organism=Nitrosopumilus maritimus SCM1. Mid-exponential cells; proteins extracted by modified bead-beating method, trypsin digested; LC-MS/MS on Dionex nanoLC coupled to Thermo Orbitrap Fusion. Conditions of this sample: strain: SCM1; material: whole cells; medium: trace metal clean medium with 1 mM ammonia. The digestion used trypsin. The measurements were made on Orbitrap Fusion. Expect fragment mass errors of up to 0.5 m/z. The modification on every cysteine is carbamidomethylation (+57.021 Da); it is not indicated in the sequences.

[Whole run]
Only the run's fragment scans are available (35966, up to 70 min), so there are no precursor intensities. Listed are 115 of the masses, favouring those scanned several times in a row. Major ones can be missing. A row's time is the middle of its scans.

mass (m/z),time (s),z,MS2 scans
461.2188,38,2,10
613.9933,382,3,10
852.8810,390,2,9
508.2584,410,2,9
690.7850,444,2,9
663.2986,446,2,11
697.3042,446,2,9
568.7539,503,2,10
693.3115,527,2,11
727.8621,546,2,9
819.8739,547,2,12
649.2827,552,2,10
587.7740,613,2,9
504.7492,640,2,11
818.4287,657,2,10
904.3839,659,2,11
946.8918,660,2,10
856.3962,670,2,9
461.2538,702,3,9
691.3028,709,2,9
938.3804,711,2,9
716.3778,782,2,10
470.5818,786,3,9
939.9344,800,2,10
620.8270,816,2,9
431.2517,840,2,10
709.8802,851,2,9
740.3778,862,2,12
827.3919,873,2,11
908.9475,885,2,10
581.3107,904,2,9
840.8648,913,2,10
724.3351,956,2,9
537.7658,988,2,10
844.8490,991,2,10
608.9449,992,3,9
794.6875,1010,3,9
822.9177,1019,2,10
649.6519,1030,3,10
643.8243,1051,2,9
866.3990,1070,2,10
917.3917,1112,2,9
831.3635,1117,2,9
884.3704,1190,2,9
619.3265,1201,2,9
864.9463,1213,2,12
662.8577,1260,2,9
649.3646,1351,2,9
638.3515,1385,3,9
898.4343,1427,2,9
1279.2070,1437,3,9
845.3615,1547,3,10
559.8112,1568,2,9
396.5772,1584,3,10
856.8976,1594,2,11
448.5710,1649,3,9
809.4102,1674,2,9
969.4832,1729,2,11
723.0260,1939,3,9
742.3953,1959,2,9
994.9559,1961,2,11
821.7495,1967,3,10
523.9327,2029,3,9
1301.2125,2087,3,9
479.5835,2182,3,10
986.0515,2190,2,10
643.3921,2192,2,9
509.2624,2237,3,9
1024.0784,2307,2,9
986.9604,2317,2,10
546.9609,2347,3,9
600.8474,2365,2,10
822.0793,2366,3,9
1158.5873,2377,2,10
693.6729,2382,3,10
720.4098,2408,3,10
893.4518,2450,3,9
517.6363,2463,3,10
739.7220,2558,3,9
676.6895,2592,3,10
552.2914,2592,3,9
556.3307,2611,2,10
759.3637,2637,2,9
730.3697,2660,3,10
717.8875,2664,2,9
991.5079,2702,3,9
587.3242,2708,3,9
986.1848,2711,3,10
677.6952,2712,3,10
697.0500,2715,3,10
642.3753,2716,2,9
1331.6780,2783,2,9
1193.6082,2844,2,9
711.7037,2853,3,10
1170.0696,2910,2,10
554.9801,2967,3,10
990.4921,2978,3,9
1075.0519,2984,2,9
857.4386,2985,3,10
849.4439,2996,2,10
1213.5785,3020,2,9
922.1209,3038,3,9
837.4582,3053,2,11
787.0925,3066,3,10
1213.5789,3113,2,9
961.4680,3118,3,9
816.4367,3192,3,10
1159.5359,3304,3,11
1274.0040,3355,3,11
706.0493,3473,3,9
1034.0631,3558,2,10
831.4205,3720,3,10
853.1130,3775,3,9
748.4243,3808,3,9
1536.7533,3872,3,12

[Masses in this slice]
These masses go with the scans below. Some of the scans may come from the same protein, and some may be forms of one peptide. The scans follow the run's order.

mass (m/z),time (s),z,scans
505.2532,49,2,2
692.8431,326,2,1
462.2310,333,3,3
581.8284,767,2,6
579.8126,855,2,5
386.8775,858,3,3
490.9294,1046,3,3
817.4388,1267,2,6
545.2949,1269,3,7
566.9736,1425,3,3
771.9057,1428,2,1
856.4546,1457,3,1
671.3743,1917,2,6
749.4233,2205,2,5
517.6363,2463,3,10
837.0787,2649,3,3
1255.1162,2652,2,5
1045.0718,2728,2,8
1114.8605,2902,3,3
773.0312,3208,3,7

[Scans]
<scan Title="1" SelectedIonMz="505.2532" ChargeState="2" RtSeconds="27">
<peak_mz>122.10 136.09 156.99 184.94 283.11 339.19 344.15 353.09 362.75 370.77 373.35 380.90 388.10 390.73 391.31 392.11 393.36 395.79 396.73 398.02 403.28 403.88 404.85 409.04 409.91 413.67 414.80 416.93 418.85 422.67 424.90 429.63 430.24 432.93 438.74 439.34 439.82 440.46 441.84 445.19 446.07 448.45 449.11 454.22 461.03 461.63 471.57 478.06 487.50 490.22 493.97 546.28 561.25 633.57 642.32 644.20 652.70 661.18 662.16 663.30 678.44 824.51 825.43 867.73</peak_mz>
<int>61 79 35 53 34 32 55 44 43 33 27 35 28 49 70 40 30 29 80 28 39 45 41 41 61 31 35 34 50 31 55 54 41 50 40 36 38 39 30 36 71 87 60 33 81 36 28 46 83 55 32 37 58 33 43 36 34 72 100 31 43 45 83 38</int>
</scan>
Annotation:
403.28 → y4
490.22 → y5
561.25 → y6
662.16 → y7
825.43 → y8
184.94 → b2
449.11 → b4
156.99 → a2
136.09 → imm Y
663.30 → y7 iso1
Possible sequences:
* SPYTASQGAK 0.99
Source protein: Short-chain dehydrogenase/reductase SDR (Nmar_1043, A9A3K7)

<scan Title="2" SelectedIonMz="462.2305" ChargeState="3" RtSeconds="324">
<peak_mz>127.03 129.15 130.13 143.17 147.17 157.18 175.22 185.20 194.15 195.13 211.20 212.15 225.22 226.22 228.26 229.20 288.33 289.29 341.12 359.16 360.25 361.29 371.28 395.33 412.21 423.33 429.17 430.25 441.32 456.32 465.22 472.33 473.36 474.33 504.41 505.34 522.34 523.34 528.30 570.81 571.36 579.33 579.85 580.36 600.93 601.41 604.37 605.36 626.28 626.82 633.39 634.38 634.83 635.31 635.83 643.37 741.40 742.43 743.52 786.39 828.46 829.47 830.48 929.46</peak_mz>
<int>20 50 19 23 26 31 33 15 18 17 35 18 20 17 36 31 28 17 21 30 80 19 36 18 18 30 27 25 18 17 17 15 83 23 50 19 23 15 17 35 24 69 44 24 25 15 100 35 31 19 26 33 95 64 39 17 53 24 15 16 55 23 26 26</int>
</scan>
Annotation:
175.22 → y1
360.25 → y3
473.36 → y4
604.37 → y5
741.40 → y6
371.28 → y6²⁺
828.46 → y7
929.46 → y8
465.22 → y8²⁺
522.34 → y9²⁺
579.33 → y10²⁺
643.37 → y11²⁺
228.26 → b2
157.18 → y1-H2O
504.41 → b9-H2O²⁺
361.29 → y3 iso1
474.33 → y4 iso1
605.36 → y5 iso1
742.43 → y6 iso1
829.47 → y7 iso1
Possible sequences:
* VQNNTSHMIANR 0.99
Source protein: Short-chain dehydrogenase/reductase SDR (Nmar_1043, A9A3K7)

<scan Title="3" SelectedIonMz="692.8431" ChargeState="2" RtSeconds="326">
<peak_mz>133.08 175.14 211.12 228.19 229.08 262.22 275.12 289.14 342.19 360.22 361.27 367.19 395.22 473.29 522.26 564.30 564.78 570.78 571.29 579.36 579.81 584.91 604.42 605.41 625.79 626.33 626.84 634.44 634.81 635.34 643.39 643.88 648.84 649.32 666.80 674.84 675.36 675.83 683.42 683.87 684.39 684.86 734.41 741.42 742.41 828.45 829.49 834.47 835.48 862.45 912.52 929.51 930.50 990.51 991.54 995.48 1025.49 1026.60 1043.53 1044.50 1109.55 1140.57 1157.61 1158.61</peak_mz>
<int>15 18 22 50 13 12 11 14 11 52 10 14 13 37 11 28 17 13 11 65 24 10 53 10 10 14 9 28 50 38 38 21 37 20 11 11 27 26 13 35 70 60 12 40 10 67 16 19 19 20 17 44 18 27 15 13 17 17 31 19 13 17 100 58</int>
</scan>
Same neutral mass as scan 2, at another charge and at about the same time. The peaks in common include that scan's y4, y5, y6, y7, y8, y9²⁺, y10²⁺ and y11²⁺.
Annotation:
175.14 → y1
289.14 → y2
360.22 → y3
473.29 → y4
604.42 → y5
741.42 → y6
828.45 → y7
929.51 → y8
1043.53 → y9
522.26 → y9²⁺
1157.61 → y10
579.36 → y10²⁺
643.39 → y11²⁺
228.19 → b2
342.19 → b3
1025.49 → b9
1140.57 → y10-NH3
211.12 → b2-NH3
626.33 → b6-H2O
912.52 → b8 or y8-NH3
683.87 → prec-H2O²⁺
361.27 → y3 iso1
605.41 → y5 iso1
742.41 → y6 iso1
829.49 → y7 iso1
930.50 → y8 iso1
1044.50 → y9 iso1
1158.61 → y10 iso1
Possible sequences:
* VQNNTSHMIANR 0.99
Source protein: Short-chain dehydrogenase/reductase SDR (Nmar_1043, A9A3K7)

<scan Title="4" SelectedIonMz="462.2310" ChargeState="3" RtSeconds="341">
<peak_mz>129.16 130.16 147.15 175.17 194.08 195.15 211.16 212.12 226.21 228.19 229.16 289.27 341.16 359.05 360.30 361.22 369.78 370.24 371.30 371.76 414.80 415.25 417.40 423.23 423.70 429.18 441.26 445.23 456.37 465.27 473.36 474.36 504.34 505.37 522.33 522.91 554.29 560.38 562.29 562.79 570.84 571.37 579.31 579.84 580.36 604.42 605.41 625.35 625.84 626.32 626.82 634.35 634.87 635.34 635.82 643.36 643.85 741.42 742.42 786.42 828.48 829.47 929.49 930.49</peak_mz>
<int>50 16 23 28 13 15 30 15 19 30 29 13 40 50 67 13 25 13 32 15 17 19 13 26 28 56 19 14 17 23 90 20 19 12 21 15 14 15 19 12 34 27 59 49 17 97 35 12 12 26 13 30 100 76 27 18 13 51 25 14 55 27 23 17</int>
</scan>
Same neutral mass as scan 3, at another charge and at about the same time. Recurring here: that scan's y4, y5, y6, y7, y8, y9²⁺, y10²⁺ and y11²⁺.
Annotation:
175.17 → y1
289.27 → y2
360.30 → y3
473.36 → y4
604.42 → y5
741.42 → y6
371.30 → y6²⁺
828.48 → y7
414.80 → y7²⁺
929.49 → y8
465.27 → y8²⁺
522.33 → y9²⁺
579.31 → y10²⁺
643.36 → y11²⁺
228.19 → b2
211.16 → b2-NH3
626.32 → b6-H2O
504.34 → b9-H2O²⁺
361.22 → y3 iso1
474.36 → y4 iso1
605.41 → y5 iso1
742.42 → y6 iso1
829.47 → y7 iso1
930.49 → y8 iso1
Possible sequences:
* VQNNTSHMIANR 0.99
Source protein: Short-chain dehydrogenase/reductase SDR (Nmar_1043, A9A3K7)

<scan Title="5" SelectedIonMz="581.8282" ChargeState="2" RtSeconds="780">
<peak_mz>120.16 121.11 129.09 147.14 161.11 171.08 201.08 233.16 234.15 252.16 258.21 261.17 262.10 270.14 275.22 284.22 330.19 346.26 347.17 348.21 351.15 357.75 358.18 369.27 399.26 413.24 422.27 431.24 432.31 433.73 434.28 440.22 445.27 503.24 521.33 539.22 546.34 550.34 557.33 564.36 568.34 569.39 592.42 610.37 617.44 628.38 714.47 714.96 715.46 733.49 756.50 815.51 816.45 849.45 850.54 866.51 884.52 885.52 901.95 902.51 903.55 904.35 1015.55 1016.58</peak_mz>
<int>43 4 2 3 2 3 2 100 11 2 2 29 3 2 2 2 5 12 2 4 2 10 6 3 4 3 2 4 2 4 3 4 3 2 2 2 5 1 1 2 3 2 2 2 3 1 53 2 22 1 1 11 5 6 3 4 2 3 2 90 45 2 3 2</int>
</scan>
Annotation:
147.14 → y1
275.22 → y2
346.26 → y3
445.27 → y4
714.47 → y7
357.75 → y7²⁺
815.51 → y8
902.51 → y9
1015.55 → y10
261.17 → b2
348.21 → b3
129.09 → y1-H2O
885.52 → y9-NH3
330.19 → b3-H2O
431.24 → b4-H2O
233.16 → a2
432.31 → b4-H2O iso1
816.45 → y8 iso1
903.55 → y9 iso1
Possible sequences:
* FISTPATVAQK 0.99
Source protein: Short-chain dehydrogenase/reductase SDR (Nmar_1043, A9A3K7)

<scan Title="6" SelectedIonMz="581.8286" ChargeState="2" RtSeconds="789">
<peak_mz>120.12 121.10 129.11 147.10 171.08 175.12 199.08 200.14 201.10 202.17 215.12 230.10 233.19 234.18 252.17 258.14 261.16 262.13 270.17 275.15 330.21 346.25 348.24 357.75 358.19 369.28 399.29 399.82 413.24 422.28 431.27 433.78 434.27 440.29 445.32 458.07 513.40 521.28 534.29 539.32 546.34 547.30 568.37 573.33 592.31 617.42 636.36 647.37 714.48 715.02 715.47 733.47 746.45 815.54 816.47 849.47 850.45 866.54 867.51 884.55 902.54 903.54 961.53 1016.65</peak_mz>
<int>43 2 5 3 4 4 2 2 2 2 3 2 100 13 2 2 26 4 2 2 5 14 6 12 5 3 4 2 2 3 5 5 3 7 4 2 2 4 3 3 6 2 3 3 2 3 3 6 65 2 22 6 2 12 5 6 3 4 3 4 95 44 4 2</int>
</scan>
The same precursor as scan 5 and at about the same time. Shared peaks include that scan's y1, y2, y3, y4, y7, y7²⁺, y8 and y9.
Annotation:
147.10 → y1
275.15 → y2
346.25 → y3
445.32 → y4
714.48 → y7
357.75 → y7²⁺
815.54 → y8
902.54 → y9
261.16 → b2
348.24 → b3
1016.65 → b10
129.11 → y1-H2O
258.14 → y2-NH3
884.55 → y9-H2O
330.21 → b3-H2O
431.27 → b4-H2O
233.19 → a2
816.47 → y8 iso1
903.54 → y9 iso1
Possible sequences:
* FISTPATVAQK 0.99
Source protein: Short-chain dehydrogenase/reductase SDR (Nmar_1043, A9A3K7)

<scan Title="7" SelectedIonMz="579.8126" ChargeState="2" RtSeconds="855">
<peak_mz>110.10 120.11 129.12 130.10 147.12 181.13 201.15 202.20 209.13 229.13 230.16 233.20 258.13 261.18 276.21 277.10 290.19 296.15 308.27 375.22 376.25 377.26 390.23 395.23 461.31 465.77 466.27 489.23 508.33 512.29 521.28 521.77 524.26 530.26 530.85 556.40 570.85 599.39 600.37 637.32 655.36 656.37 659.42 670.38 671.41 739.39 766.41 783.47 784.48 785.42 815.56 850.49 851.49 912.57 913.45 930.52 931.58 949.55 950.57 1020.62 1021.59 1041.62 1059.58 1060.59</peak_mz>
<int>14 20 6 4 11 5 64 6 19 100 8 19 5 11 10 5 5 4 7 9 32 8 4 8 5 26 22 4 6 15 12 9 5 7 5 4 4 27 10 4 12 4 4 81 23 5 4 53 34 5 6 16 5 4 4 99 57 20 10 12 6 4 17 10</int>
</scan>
Annotation:
147.12 → y1
276.21 → y2
375.22 → y3
512.29 → y4
599.39 → y5
670.38 → y6
783.47 → y7
930.52 → y8
465.77 → y8²⁺
1059.58 → y9
530.26 → y9²⁺
229.13 → b2
376.25 → b3
489.23 → b4
129.12 → y1-H2O
258.13 → y2-H2O
912.57 → y8-H2O
1041.62 → y9-H2O
521.28 → y9-H2O²⁺
201.15 → a2
461.31 → a4
570.85 → prec-H2O²⁺
110.10 → imm H
120.11 → imm F
377.26 → b3 iso1
600.37 → y5 iso1
671.41 → y6 iso1
931.58 → y8 iso1
1060.59 → y9 iso1
Possible sequences:
* VEFLASHVEK 0.99
Source protein: Short-chain dehydrogenase/reductase SDR (Nmar_1043, A9A3K7)

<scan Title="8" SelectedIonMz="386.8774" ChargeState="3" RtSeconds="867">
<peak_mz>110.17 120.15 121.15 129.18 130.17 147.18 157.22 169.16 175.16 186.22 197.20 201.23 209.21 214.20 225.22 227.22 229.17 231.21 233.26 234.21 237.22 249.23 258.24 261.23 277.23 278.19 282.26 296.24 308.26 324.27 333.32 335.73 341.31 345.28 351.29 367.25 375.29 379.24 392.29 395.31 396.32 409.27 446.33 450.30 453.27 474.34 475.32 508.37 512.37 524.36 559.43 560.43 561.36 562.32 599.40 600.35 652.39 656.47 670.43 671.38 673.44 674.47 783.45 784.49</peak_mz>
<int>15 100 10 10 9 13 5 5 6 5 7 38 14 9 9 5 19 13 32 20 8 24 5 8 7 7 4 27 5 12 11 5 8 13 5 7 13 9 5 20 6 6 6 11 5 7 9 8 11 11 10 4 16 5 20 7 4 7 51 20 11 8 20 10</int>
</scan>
Same neutral mass as scan 7, at another charge and at about the same time. Recurring here: scan 7's b2, y1, y3, y4, y5, y6 and y7.
Annotation:
147.18 → y1
375.29 → y3
512.37 → y4
599.40 → y5
670.43 → y6
335.73 → y6²⁺
783.45 → y7
392.29 → y7²⁺
229.17 → b2
324.27 → b6²⁺
129.18 → y1-H2O
258.24 → y2-H2O
652.39 → y6-H2O
201.23 → a2
110.17 → imm H
120.15 → imm F
600.35 → y5 iso1
671.38 → y6 iso1
Possible sequences:
* VEFLASHVEK 0.99
Source protein: Short-chain dehydrogenase/reductase SDR (Nmar_1043, A9A3K7)

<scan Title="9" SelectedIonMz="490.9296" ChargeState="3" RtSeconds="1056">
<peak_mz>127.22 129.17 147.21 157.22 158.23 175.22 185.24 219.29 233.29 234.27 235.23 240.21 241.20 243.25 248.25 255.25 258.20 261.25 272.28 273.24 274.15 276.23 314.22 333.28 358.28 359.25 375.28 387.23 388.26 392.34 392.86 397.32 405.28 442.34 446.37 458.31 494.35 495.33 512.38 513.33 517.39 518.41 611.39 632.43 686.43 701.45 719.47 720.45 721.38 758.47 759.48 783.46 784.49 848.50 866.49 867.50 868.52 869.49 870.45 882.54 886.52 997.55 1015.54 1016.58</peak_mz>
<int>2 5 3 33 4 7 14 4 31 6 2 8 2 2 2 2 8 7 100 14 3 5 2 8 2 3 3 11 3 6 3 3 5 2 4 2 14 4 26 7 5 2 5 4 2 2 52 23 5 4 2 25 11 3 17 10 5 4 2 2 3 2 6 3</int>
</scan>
Annotation:
175.22 → y1
272.28 → y2
387.23 → y3
258.20 → y4²⁺
686.43 → y7
783.46 → y8
392.34 → y8²⁺
882.54 → y9
185.24 → b2
314.22 → b3
442.34 → b4
255.25 → y2-NH3
611.39 → y6-H2O
157.22 → a2 or y1-H2O
388.26 → y3 iso1
784.49 → y8 iso1
Possible sequences:
* ALEQFVPGGGKDPR 0.99
Source protein: Short-chain dehydrogenase/reductase SDR (Nmar_1043, A9A3K7)

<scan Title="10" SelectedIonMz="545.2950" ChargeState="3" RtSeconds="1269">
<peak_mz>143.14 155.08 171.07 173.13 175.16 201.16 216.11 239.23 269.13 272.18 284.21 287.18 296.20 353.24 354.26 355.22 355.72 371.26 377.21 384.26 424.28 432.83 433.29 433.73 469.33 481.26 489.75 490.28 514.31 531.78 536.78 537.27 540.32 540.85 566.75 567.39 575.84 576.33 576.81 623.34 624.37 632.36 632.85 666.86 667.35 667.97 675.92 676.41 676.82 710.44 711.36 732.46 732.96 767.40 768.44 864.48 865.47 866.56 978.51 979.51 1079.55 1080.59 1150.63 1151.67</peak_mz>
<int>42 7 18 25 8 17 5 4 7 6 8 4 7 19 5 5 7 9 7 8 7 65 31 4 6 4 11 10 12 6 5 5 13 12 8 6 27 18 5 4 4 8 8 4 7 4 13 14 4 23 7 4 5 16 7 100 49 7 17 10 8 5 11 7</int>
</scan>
Annotation:
175.16 → y1
377.21 → y3
514.31 → y4
710.44 → y6
355.72 → y6²⁺
767.40 → y7
864.48 → y8
432.83 → y8²⁺
978.51 → y9
489.75 → y9²⁺
1079.55 → y10
540.32 → y10²⁺
1150.63 → y11
575.84 → y11²⁺
632.36 → y12²⁺
675.92 → y13²⁺
732.46 → y14²⁺
171.07 → b2
284.21 → b3
371.26 → b4
272.18 → y2-H2O
623.34 → y12-H2O²⁺
666.86 → y13-H2O²⁺
353.24 → b4-H2O
537.27 → b6-H2O
143.14 → a2
354.26 → b4-H2O iso1
711.36 → y6 iso1
768.44 → y7 iso1
865.47 → y8 iso1
979.51 → y9 iso1
1080.59 → y10 iso1
1151.67 → y11 iso1
Possible sequences:
* GIISIATNPGPVHSDR 0.99
Source protein: Short-chain dehydrogenase/reductase SDR (Nmar_1043, A9A3K7)

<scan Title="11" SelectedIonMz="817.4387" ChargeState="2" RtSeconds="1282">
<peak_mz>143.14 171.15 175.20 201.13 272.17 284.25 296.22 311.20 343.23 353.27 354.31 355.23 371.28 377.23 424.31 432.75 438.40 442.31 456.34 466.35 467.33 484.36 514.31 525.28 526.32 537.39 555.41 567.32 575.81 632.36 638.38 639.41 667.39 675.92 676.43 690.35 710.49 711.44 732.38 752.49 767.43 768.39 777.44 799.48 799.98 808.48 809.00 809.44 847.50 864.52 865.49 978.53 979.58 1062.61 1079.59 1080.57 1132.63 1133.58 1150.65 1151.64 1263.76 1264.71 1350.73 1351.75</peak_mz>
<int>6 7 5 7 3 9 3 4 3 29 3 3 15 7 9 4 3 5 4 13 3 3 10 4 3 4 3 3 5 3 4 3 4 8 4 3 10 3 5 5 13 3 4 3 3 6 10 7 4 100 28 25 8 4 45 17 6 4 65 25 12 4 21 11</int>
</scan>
The same neutral mass as scan 10, in a different charge state and at about the same time. Recurring here: that scan's y8, y8²⁺, y9, y10, y11, y11²⁺, y12²⁺ and y13²⁺.
Annotation:
175.20 → y1
377.23 → y3
514.31 → y4
710.49 → y6
767.43 → y7
864.52 → y8
432.75 → y8²⁺
978.53 → y9
1079.59 → y10
1150.65 → y11
575.81 → y11²⁺
1263.76 → y12
632.36 → y12²⁺
1350.73 → y13
675.92 → y13²⁺
171.15 → b2
284.25 → b3
371.28 → b4
484.36 → b5
555.41 → b6
272.17 → y2-H2O
847.50 → y8-NH3
1062.61 → y10-NH3
1132.63 → y11-H2O
353.27 → b4-H2O
466.35 → b5-H2O
537.39 → b6-H2O
638.38 → b7-H2O
752.49 → b8-H2O
143.14 → a2
343.23 → a4
456.34 → a5
808.48 → prec-H2O²⁺
354.31 → b4-H2O iso1
711.44 → y6 iso1
768.39 → y7 iso1
865.49 → y8 iso1
979.58 → y9 iso1
1080.57 → y10 iso1
1151.64 → y11 iso1
1264.71 → y12 iso1
1351.75 → y13 iso1
Possible sequences:
* GIISIATNPGPVHSDR 0.99
Source protein: Short-chain dehydrogenase/reductase SDR (Nmar_1043, A9A3K7)

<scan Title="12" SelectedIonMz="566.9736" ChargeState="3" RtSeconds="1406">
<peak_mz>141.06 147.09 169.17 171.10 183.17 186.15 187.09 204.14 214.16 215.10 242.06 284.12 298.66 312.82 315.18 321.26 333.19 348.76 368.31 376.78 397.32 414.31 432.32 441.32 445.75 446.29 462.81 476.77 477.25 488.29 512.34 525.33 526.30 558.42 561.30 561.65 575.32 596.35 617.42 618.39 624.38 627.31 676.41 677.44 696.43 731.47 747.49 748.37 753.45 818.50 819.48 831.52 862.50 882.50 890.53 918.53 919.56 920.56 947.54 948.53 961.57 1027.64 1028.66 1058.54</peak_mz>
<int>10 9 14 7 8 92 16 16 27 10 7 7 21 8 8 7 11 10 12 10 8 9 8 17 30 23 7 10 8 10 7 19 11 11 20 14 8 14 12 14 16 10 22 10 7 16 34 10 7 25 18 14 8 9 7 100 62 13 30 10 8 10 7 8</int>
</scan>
Annotation:
147.09 → y1
204.14 → y2
333.19 → y3
446.29 → y4
575.32 → y5
676.41 → y6
747.49 → y7
818.50 → y8
947.54 → y9
414.31 → b3
624.38 → b5
312.82 → b5²⁺
376.78 → b6²⁺
441.32 → b7²⁺
476.77 → b8²⁺
512.34 → b9²⁺
627.31 → b11²⁺
186.15 → y2-H2O
315.18 → y3-H2O
1058.54 → y10-NH3
397.32 → b3-NH3
432.32 → b7-H2O²⁺
618.39 → b11-H2O²⁺
561.30 → prec-H2O³⁺
677.44 → y6 iso1
948.53 → y9 iso1
Possible sequences:
* RKEPLQEAATELEGK 0.99
Source protein: Short-chain dehydrogenase/reductase SDR (Nmar_1043, A9A3K7)

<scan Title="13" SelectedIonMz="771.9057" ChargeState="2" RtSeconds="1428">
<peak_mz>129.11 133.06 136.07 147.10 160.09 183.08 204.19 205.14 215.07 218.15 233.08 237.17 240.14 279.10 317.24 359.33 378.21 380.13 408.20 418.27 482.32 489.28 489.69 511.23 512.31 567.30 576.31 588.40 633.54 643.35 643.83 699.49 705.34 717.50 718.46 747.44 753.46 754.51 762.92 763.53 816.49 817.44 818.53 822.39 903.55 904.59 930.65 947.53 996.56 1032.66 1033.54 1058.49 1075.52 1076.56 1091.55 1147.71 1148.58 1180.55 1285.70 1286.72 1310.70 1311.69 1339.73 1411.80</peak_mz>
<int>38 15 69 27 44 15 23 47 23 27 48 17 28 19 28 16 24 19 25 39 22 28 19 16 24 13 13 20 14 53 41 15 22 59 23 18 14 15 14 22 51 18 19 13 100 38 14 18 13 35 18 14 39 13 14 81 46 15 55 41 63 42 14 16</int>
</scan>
Against scan 12, this peptide measures about 156.10 Da lighter. Shared peaks include scan 12's y1, y2, y7, y8 and y9.
Annotation:
147.10 → y1
204.19 → y2
747.44 → y7
818.53 → y8
947.53 → y9
1075.52 → y10
1285.70 → y12
643.35 → y12²⁺
1339.73 → b12
129.11 → y1-H2O
1058.49 → y10-NH3
240.14 → b2-H2O
762.92 → prec-H2O²⁺
1076.56 → y10 iso1
1286.72 → y12 iso1
Possible sequences:
* KEPLQEAATELEGK 0.98
Source protein: Short-chain dehydrogenase/reductase SDR (Nmar_1043, A9A3K7)

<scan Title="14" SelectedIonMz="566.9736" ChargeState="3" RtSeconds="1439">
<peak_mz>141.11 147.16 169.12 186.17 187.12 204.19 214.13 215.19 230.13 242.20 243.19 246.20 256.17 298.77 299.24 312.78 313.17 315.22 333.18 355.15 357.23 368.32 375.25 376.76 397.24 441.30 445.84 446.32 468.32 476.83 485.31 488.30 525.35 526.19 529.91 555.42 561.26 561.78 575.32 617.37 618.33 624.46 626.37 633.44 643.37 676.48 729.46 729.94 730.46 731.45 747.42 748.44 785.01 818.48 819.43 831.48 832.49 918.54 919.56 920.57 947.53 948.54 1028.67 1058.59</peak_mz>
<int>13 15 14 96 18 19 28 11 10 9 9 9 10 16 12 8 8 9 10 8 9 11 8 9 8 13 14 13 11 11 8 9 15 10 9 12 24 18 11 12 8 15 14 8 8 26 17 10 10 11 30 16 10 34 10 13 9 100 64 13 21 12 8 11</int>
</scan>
Same precursor as scan 12. The peaks in common include that scan's y2, y3, y4, y5, y6, y7, y8 and y9.
Annotation:
147.16 → y1
204.19 → y2
333.18 → y3
446.32 → y4
575.32 → y5
676.48 → y6
747.42 → y7
818.48 → y8
947.53 → y9
643.37 → y12²⁺
256.17 → b4²⁺
624.46 → b5
312.78 → b5²⁺
376.76 → b6²⁺
441.30 → b7²⁺
476.83 → b8²⁺
186.17 → y2-H2O
315.22 → y3-H2O
729.46 → y7-H2O
1058.59 → y10-NH3
397.24 → b3-NH3
561.26 → prec-H2O³⁺
819.43 → y8 iso1
948.54 → y9 iso1
Possible sequences:
* RKEPLQEAATELEGK 0.99
Source protein: Short-chain dehydrogenase/reductase SDR (Nmar_1043, A9A3K7)

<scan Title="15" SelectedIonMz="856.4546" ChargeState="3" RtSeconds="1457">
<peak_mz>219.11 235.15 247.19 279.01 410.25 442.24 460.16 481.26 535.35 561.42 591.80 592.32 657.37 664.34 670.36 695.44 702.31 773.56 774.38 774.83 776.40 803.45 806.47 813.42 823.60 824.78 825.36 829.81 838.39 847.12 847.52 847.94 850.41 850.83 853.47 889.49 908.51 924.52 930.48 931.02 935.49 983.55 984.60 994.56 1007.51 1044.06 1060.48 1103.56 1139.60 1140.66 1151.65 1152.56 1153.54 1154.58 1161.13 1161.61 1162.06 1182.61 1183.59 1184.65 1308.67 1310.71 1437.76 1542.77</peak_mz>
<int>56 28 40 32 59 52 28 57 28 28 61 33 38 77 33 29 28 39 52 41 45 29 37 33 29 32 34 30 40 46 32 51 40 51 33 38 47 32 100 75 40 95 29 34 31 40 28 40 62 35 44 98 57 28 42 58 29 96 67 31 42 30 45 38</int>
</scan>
Annotation:
664.34 → y6
1182.61 → y11
813.42 → y16²⁺
930.48 → y18²⁺
994.56 → y19²⁺
1044.06 → y20²⁺
1161.13 → y22²⁺
823.60 → y23³⁺
247.19 → b2
410.25 → b3
481.26 → b4
219.11 → a2
850.83 → prec-H2O³⁺
1183.59 → y11 iso1
Possible sequences:
* VFYAVKPHIGTTAPGVHQPDFTGK 0.90
Source protein: Short-chain dehydrogenase/reductase SDR (Nmar_1043, A9A3K7)

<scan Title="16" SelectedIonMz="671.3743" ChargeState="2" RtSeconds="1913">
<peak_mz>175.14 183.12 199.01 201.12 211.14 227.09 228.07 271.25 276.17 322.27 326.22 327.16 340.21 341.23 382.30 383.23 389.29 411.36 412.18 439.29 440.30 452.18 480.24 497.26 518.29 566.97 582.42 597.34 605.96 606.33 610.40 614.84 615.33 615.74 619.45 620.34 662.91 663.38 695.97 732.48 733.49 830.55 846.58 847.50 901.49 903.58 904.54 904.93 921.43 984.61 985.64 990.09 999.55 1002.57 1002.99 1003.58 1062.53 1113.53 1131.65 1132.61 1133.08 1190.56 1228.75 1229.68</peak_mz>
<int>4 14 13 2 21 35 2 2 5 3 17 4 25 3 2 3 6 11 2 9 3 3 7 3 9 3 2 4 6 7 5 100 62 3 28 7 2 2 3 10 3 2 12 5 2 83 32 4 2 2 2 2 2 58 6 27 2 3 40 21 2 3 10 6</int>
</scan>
Annotation:
175.14 → y1
276.17 → y2
389.29 → y3
518.29 → y4
619.45 → y5
732.48 → y6
846.58 → y7
903.58 → y8
1002.57 → y9
1131.65 → y10
1228.75 → y11
614.84 → y11²⁺
211.14 → b2
340.21 → b3
439.29 → b4
610.40 → b6
984.61 → y9-H2O
985.64 → y9-NH3
322.27 → b3-H2O
183.12 → a2
411.36 → a4
440.30 → b4 iso1
620.34 → y5 iso1
733.49 → y6 iso1
847.50 → y7 iso1
904.54 → y8 iso1
1132.61 → y10 iso1
1229.68 → y11 iso1
Possible sequences:
* LPEVGNLTELTR 0.99
Source protein: Short-chain dehydrogenase/reductase SDR (Nmar_1043, A9A3K7)

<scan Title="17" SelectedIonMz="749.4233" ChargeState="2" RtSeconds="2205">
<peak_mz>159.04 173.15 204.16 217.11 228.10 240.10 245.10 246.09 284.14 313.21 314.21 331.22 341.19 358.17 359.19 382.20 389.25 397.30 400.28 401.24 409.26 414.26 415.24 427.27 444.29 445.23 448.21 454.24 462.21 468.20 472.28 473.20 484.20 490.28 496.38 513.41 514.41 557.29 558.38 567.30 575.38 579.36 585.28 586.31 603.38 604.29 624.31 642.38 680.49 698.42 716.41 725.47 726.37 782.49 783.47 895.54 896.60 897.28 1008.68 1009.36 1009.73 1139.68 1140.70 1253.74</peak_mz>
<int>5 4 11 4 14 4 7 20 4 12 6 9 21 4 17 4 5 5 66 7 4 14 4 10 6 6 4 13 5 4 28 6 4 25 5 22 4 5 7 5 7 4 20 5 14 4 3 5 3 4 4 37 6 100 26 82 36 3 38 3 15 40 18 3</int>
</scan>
Annotation:
204.16 → y2
400.28 → y4
513.41 → y5
725.47 → y7
782.49 → y8
895.54 → y9
1008.68 → y10
1139.68 → y11
159.04 → b2
246.09 → b3
359.19 → b4
490.28 → b5
603.38 → b6
716.41 → b7
382.20 → y4-H2O
496.38 → y5-NH3
228.10 → b3-H2O
341.19 → b4-H2O
472.28 → b5-H2O
585.28 → b6-H2O
698.42 → b7-H2O
331.22 → a4
462.21 → a5
575.38 → a6
401.24 → y4 iso1
514.41 → y5 iso1
604.29 → b6 iso1
726.37 → y7 iso1
783.47 → y8 iso1
896.60 → y9 iso1
1140.70 → y11 iso1
Possible sequences:
* TGSIMIIGPDLPVGK 0.99
Source protein: Short-chain dehydrogenase/reductase SDR (Nmar_1043, A9A3K7)

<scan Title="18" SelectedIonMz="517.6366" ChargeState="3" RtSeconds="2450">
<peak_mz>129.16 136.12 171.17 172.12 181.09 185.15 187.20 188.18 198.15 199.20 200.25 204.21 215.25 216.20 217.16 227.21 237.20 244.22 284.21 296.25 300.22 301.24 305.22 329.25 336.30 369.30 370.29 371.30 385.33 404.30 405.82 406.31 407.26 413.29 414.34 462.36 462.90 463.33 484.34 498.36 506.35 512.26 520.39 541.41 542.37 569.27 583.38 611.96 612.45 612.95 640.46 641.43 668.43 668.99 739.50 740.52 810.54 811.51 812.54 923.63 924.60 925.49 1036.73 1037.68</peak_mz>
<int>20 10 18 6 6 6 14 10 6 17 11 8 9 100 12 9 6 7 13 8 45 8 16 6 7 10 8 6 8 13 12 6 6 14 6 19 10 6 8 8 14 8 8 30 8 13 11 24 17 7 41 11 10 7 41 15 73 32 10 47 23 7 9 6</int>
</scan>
Annotation:
204.21 → y2
305.22 → y3
404.30 → y4
541.41 → y5
640.46 → y6
739.50 → y7
810.54 → y8
405.82 → y8²⁺
923.63 → y9
462.36 → y9²⁺
1036.73 → y10
583.38 → y11²⁺
611.96 → y12²⁺
668.43 → y13²⁺
484.34 → y14³⁺
216.20 → b2
329.25 → b3
129.16 → y1-H2O
187.20 → y2-NH3
198.15 → b2-H2O
199.20 → b2-NH3
369.30 → b4-NH3
498.36 → b5-NH3
542.37 → y5 iso1
641.43 → y6 iso1
740.52 → y7 iso1
811.51 → y8 iso1
924.60 → y9 iso1
1037.68 → y10 iso1
Possible sequences:
* TNIGEILAVVHVTGK 0.99
Source protein: Short-chain dehydrogenase/reductase SDR (Nmar_1043, A9A3K7)

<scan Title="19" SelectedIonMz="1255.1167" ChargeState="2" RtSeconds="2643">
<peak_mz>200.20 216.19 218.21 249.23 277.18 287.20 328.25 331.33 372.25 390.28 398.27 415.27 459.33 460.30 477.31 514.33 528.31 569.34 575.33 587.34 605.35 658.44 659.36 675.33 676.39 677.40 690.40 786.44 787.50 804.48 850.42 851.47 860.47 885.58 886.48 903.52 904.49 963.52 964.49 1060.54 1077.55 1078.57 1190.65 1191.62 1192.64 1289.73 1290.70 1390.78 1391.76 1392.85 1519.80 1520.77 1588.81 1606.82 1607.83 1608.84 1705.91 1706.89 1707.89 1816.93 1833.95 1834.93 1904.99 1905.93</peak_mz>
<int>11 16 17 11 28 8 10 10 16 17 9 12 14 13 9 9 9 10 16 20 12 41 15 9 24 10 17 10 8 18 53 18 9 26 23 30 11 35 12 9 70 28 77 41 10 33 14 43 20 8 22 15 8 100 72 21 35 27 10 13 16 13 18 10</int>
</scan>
Annotation:
218.21 → y2
331.33 → y3
460.30 → y4
575.33 → y5
690.40 → y6
850.42 → y7
963.52 → y8
1077.55 → y9
1190.65 → y10
1289.73 → y11
1390.78 → y12
1519.80 → y13
1606.82 → y14
1705.91 → y15
1833.95 → y16
1904.99 → y17
277.18 → b2
390.28 → b3
477.31 → b4
605.35 → b5
676.39 → b6
804.48 → b7
903.52 → b8
200.20 → y2-H2O
1588.81 → y14-H2O
1816.93 → y16-NH3
372.25 → b3-H2O
459.33 → b4-H2O
587.34 → b5-H2O
658.44 → b6-H2O
786.44 → b7-H2O
885.58 → b8-H2O
249.23 → a2
1060.54 → y9-NH3 or y19²⁺
677.40 → b6 iso1
851.47 → y7 iso1
904.49 → b8 iso1
964.49 → y8 iso1
1078.57 → y9 iso1
1191.62 → y10 iso1
1290.70 → y11 iso1
1391.76 → y12 iso1
1520.77 → y13 iso1
1607.83 → y14 iso1
1706.89 → y15 iso1
1834.93 → y16 iso1
1905.93 → y17 iso1
Possible sequences:
* EFLSQAQVSETVLNLCDDEIAK 0.99
Source protein: Short-chain dehydrogenase/reductase SDR (Nmar_1043, A9A3K7)

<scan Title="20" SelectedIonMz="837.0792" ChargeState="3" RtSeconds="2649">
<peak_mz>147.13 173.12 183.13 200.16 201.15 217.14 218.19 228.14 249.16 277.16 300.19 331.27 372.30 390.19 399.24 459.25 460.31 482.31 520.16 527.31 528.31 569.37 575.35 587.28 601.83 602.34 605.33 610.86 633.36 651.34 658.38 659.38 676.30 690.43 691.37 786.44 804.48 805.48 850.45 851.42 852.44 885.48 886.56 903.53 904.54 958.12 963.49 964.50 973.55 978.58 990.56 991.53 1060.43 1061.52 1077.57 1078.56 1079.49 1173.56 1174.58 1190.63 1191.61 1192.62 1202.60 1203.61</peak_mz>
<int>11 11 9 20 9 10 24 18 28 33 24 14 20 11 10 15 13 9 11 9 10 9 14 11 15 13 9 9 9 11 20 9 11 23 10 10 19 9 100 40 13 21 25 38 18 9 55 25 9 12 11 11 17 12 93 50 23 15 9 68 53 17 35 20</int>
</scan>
The same neutral mass as scan 19, in a different charge state and at about the same time. Recurring here: scan 19's y3, y4, y5, y6, y7, y8, y9 and y10.
Annotation:
147.13 → y1
218.19 → y2
331.27 → y3
460.31 → y4
575.35 → y5
690.43 → y6
850.45 → y7
963.49 → y8
482.31 → y8²⁺
1077.57 → y9
1190.63 → y10
277.16 → b2
390.19 → b3
605.33 → b5
676.30 → b6
804.48 → b7
903.53 → b8
990.56 → b9
610.86 → b11²⁺
200.16 → y2-H2O
372.30 → b3-H2O
459.25 → b4-H2O
658.38 → b6-H2O
786.44 → b7-H2O
885.48 → b8-H2O
973.55 → b9-NH3
1202.60 → b11-H2O
601.83 → b11-H2O²⁺
651.34 → b12-H2O²⁺
249.16 → a2
1060.43 → y19²⁺ or y9-NH3
691.37 → y6 iso1
805.48 → b7 iso1
851.42 → y7 iso1
904.54 → b8 iso1
964.50 → y8 iso1
1078.56 → y9 iso1
1191.61 → y10 iso1
1203.61 → b11-H2O iso1
Possible sequences:
* EFLSQAQVSETVLNLCDDEIAK 0.99
Source protein: Short-chain dehydrogenase/reductase SDR (Nmar_1043, A9A3K7)

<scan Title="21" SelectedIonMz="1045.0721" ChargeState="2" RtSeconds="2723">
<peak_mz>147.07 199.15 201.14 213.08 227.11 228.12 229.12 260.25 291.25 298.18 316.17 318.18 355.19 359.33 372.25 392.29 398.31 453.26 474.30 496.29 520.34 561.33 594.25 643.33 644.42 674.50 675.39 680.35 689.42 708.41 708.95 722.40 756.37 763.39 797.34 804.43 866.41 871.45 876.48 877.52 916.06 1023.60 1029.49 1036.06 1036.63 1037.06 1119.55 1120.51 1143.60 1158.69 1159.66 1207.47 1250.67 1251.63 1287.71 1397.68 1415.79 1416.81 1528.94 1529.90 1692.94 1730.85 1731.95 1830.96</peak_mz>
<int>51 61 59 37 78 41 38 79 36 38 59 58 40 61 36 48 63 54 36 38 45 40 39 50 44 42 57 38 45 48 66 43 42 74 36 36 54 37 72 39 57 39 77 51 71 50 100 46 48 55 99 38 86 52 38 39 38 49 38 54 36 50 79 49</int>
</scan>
Annotation:
147.07 → y1
260.25 → y2
359.33 → y3
474.30 → y4
561.33 → y5
674.50 → y6
398.31 → b4
1158.69 → b11
1415.79 → b13
1528.94 → b14
1730.85 → b16
1036.06 → prec-H2O²⁺
Possible sequences:
* GALRPFTTTVNQELSDVLK 0.90
Source protein: Short-chain dehydrogenase/reductase SDR (Nmar_1043, A9A3K7)

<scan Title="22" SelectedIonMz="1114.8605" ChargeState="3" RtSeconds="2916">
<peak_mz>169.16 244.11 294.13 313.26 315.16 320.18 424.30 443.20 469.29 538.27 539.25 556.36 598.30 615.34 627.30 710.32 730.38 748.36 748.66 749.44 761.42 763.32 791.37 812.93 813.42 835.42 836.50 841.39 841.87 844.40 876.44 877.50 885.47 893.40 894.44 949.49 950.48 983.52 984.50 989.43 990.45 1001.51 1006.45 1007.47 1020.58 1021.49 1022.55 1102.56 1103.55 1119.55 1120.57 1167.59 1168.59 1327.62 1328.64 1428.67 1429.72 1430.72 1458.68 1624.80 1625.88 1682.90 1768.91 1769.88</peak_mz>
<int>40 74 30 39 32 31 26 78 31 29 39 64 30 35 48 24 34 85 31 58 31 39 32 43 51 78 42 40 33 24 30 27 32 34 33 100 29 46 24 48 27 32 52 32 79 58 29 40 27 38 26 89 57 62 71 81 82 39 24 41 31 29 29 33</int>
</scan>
Annotation:
294.13 → y2
538.27 → y4
748.36 → y6
835.42 → y7
949.49 → y8
1020.58 → y9
1167.59 → y10
1327.62 → y11
1428.67 → y12
1624.80 → y14
812.93 → y14²⁺
841.39 → y15²⁺
1768.91 → y16
244.11 → b2
615.34 → b6
730.38 → b7
893.40 → b8
1006.45 → b9
1119.55 → b10
710.32 → b13²⁺
598.30 → b6-NH3
1102.56 → b10-NH3
1458.68 → b14-NH3
836.50 → y7 iso1
950.48 → y8 iso1
1007.47 → b9 iso1
1021.49 → y9 iso1
1103.55 → b10-NH3 iso1
1120.57 → b10 iso1
1168.59 → y10 iso1
1429.72 → y12 iso1
1625.88 → y14 iso1
1769.88 → y16 iso1
Possible sequences:
* NEGTNVDYIINNAGVSGPVTCFANSPLDEFK 0.99
Source protein: Short-chain dehydrogenase/reductase SDR (Nmar_1043, A9A3K7)

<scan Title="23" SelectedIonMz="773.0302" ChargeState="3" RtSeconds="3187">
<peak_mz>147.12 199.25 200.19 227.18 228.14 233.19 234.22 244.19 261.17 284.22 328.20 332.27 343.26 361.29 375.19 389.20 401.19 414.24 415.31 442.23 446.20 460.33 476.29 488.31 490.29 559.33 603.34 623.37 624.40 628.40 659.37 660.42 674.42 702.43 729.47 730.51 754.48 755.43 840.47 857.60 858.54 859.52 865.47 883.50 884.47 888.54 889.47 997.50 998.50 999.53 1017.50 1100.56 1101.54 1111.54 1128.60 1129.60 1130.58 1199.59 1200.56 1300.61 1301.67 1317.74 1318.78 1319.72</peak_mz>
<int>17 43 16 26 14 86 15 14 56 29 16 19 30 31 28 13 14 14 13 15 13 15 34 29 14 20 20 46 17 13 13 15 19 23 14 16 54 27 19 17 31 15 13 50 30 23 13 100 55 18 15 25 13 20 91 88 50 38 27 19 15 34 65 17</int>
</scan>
Annotation:
147.12 → y1
361.29 → y3
476.29 → y4
623.37 → y5
754.48 → y6
883.50 → y7
442.23 → y7²⁺
997.50 → y8
1128.60 → y9
1199.59 → y10
1300.61 → y11
261.17 → b2
332.27 → b3
389.20 → b4
488.31 → b5
603.34 → b6
702.43 → b7
888.54 → b9
1017.50 → b10
343.26 → y3-H2O
865.47 → y7-H2O
1111.54 → y9-NH3
1100.56 → b11-H2O
233.19 → a2
460.33 → a5
674.42 → a7
624.40 → y5 iso1
884.47 → y7 iso1
889.47 → b9 iso1
998.50 → y8 iso1
1101.54 → b11-H2O iso1
1200.56 → y10 iso1
1301.67 → y11 iso1
Possible sequences:
* IFAGVDVADETAMNEMFDTLK 0.99
Source protein: Short-chain dehydrogenase/reductase SDR (Nmar_1043, A9A3K7)

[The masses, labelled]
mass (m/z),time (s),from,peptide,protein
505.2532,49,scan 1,SPYTASQGAK,Short-chain dehydrogenase/reductase SDR (A9A3K7)
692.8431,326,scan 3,VQNNTSHMIANR,Short-chain dehydrogenase/reductase SDR (A9A3K7)
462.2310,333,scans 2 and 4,VQNNTSHMIANR,Short-chain dehydrogenase/reductase SDR (A9A3K7)
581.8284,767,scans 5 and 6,FISTPATVAQK,Short-chain dehydrogenase/reductase SDR (A9A3K7)
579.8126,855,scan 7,VEFLASHVEK,Short-chain dehydrogenase/reductase SDR (A9A3K7)
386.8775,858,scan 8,VEFLASHVEK,Short-chain dehydrogenase/reductase SDR (A9A3K7)
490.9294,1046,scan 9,ALEQFVPGGGKDPR,Short-chain dehydrogenase/reductase SDR (A9A3K7)
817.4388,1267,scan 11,GIISIATNPGPVHSDR,Short-chain dehydrogenase/reductase SDR (A9A3K7)
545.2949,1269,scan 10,GIISIATNPGPVHSDR,Short-chain dehydrogenase/reductase SDR (A9A3K7)
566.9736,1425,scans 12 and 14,RKEPLQEAATELEGK,Short-chain dehydrogenase/reductase SDR (A9A3K7)
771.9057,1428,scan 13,KEPLQEAATELEGK,Short-chain dehydrogenase/reductase SDR (A9A3K7)
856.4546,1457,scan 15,VFYAVKPHIGTTAPGVHQPDFTGK,Short-chain dehydrogenase/reductase SDR (A9A3K7)
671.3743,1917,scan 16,LPEVGNLTELTR,Short-chain dehydrogenase/reductase SDR (A9A3K7)
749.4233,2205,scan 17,TGSIMIIGPDLPVGK,Short-chain dehydrogenase/reductase SDR (A9A3K7)
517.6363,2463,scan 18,TNIGEILAVVHVTGK,Short-chain dehydrogenase/reductase SDR (A9A3K7)
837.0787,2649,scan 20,EFLSQAQVSETVLNLCDDEIAK,Short-chain dehydrogenase/reductase SDR (A9A3K7)
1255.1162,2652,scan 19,EFLSQAQVSETVLNLCDDEIAK,Short-chain dehydrogenase/reductase SDR (A9A3K7)
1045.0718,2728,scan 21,GALRPFTTTVNQELSDVLK,Short-chain dehydrogenase/reductase SDR (A9A3K7)
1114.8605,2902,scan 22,NEGTNVDYIINNAGVSGPVTCFANSPLDEFK,Short-chain dehydrogenase/reductase SDR (A9A3K7)
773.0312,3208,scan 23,IFAGVDVADETAMNEMFDTLK,Short-chain dehydrogenase/reductase SDR (A9A3K7)

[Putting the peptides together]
- Scans 1, 2, 3, 4, 5, 6, 7, 8, 9, 10, 11, 12, 13, 14, 15, 16, 17, 18, 19, 20, 21, 22 and 23: 16 peptides of Short-chain dehydrogenase/reductase SDR (Nmar_1043, A9A3K7). These scans cover residues 39-53, 64-115, 164-173, 188-203, 285-318, 330-353, 370-379, 426-452, 462-486, 492-506 and 521-539 of its 588 residues.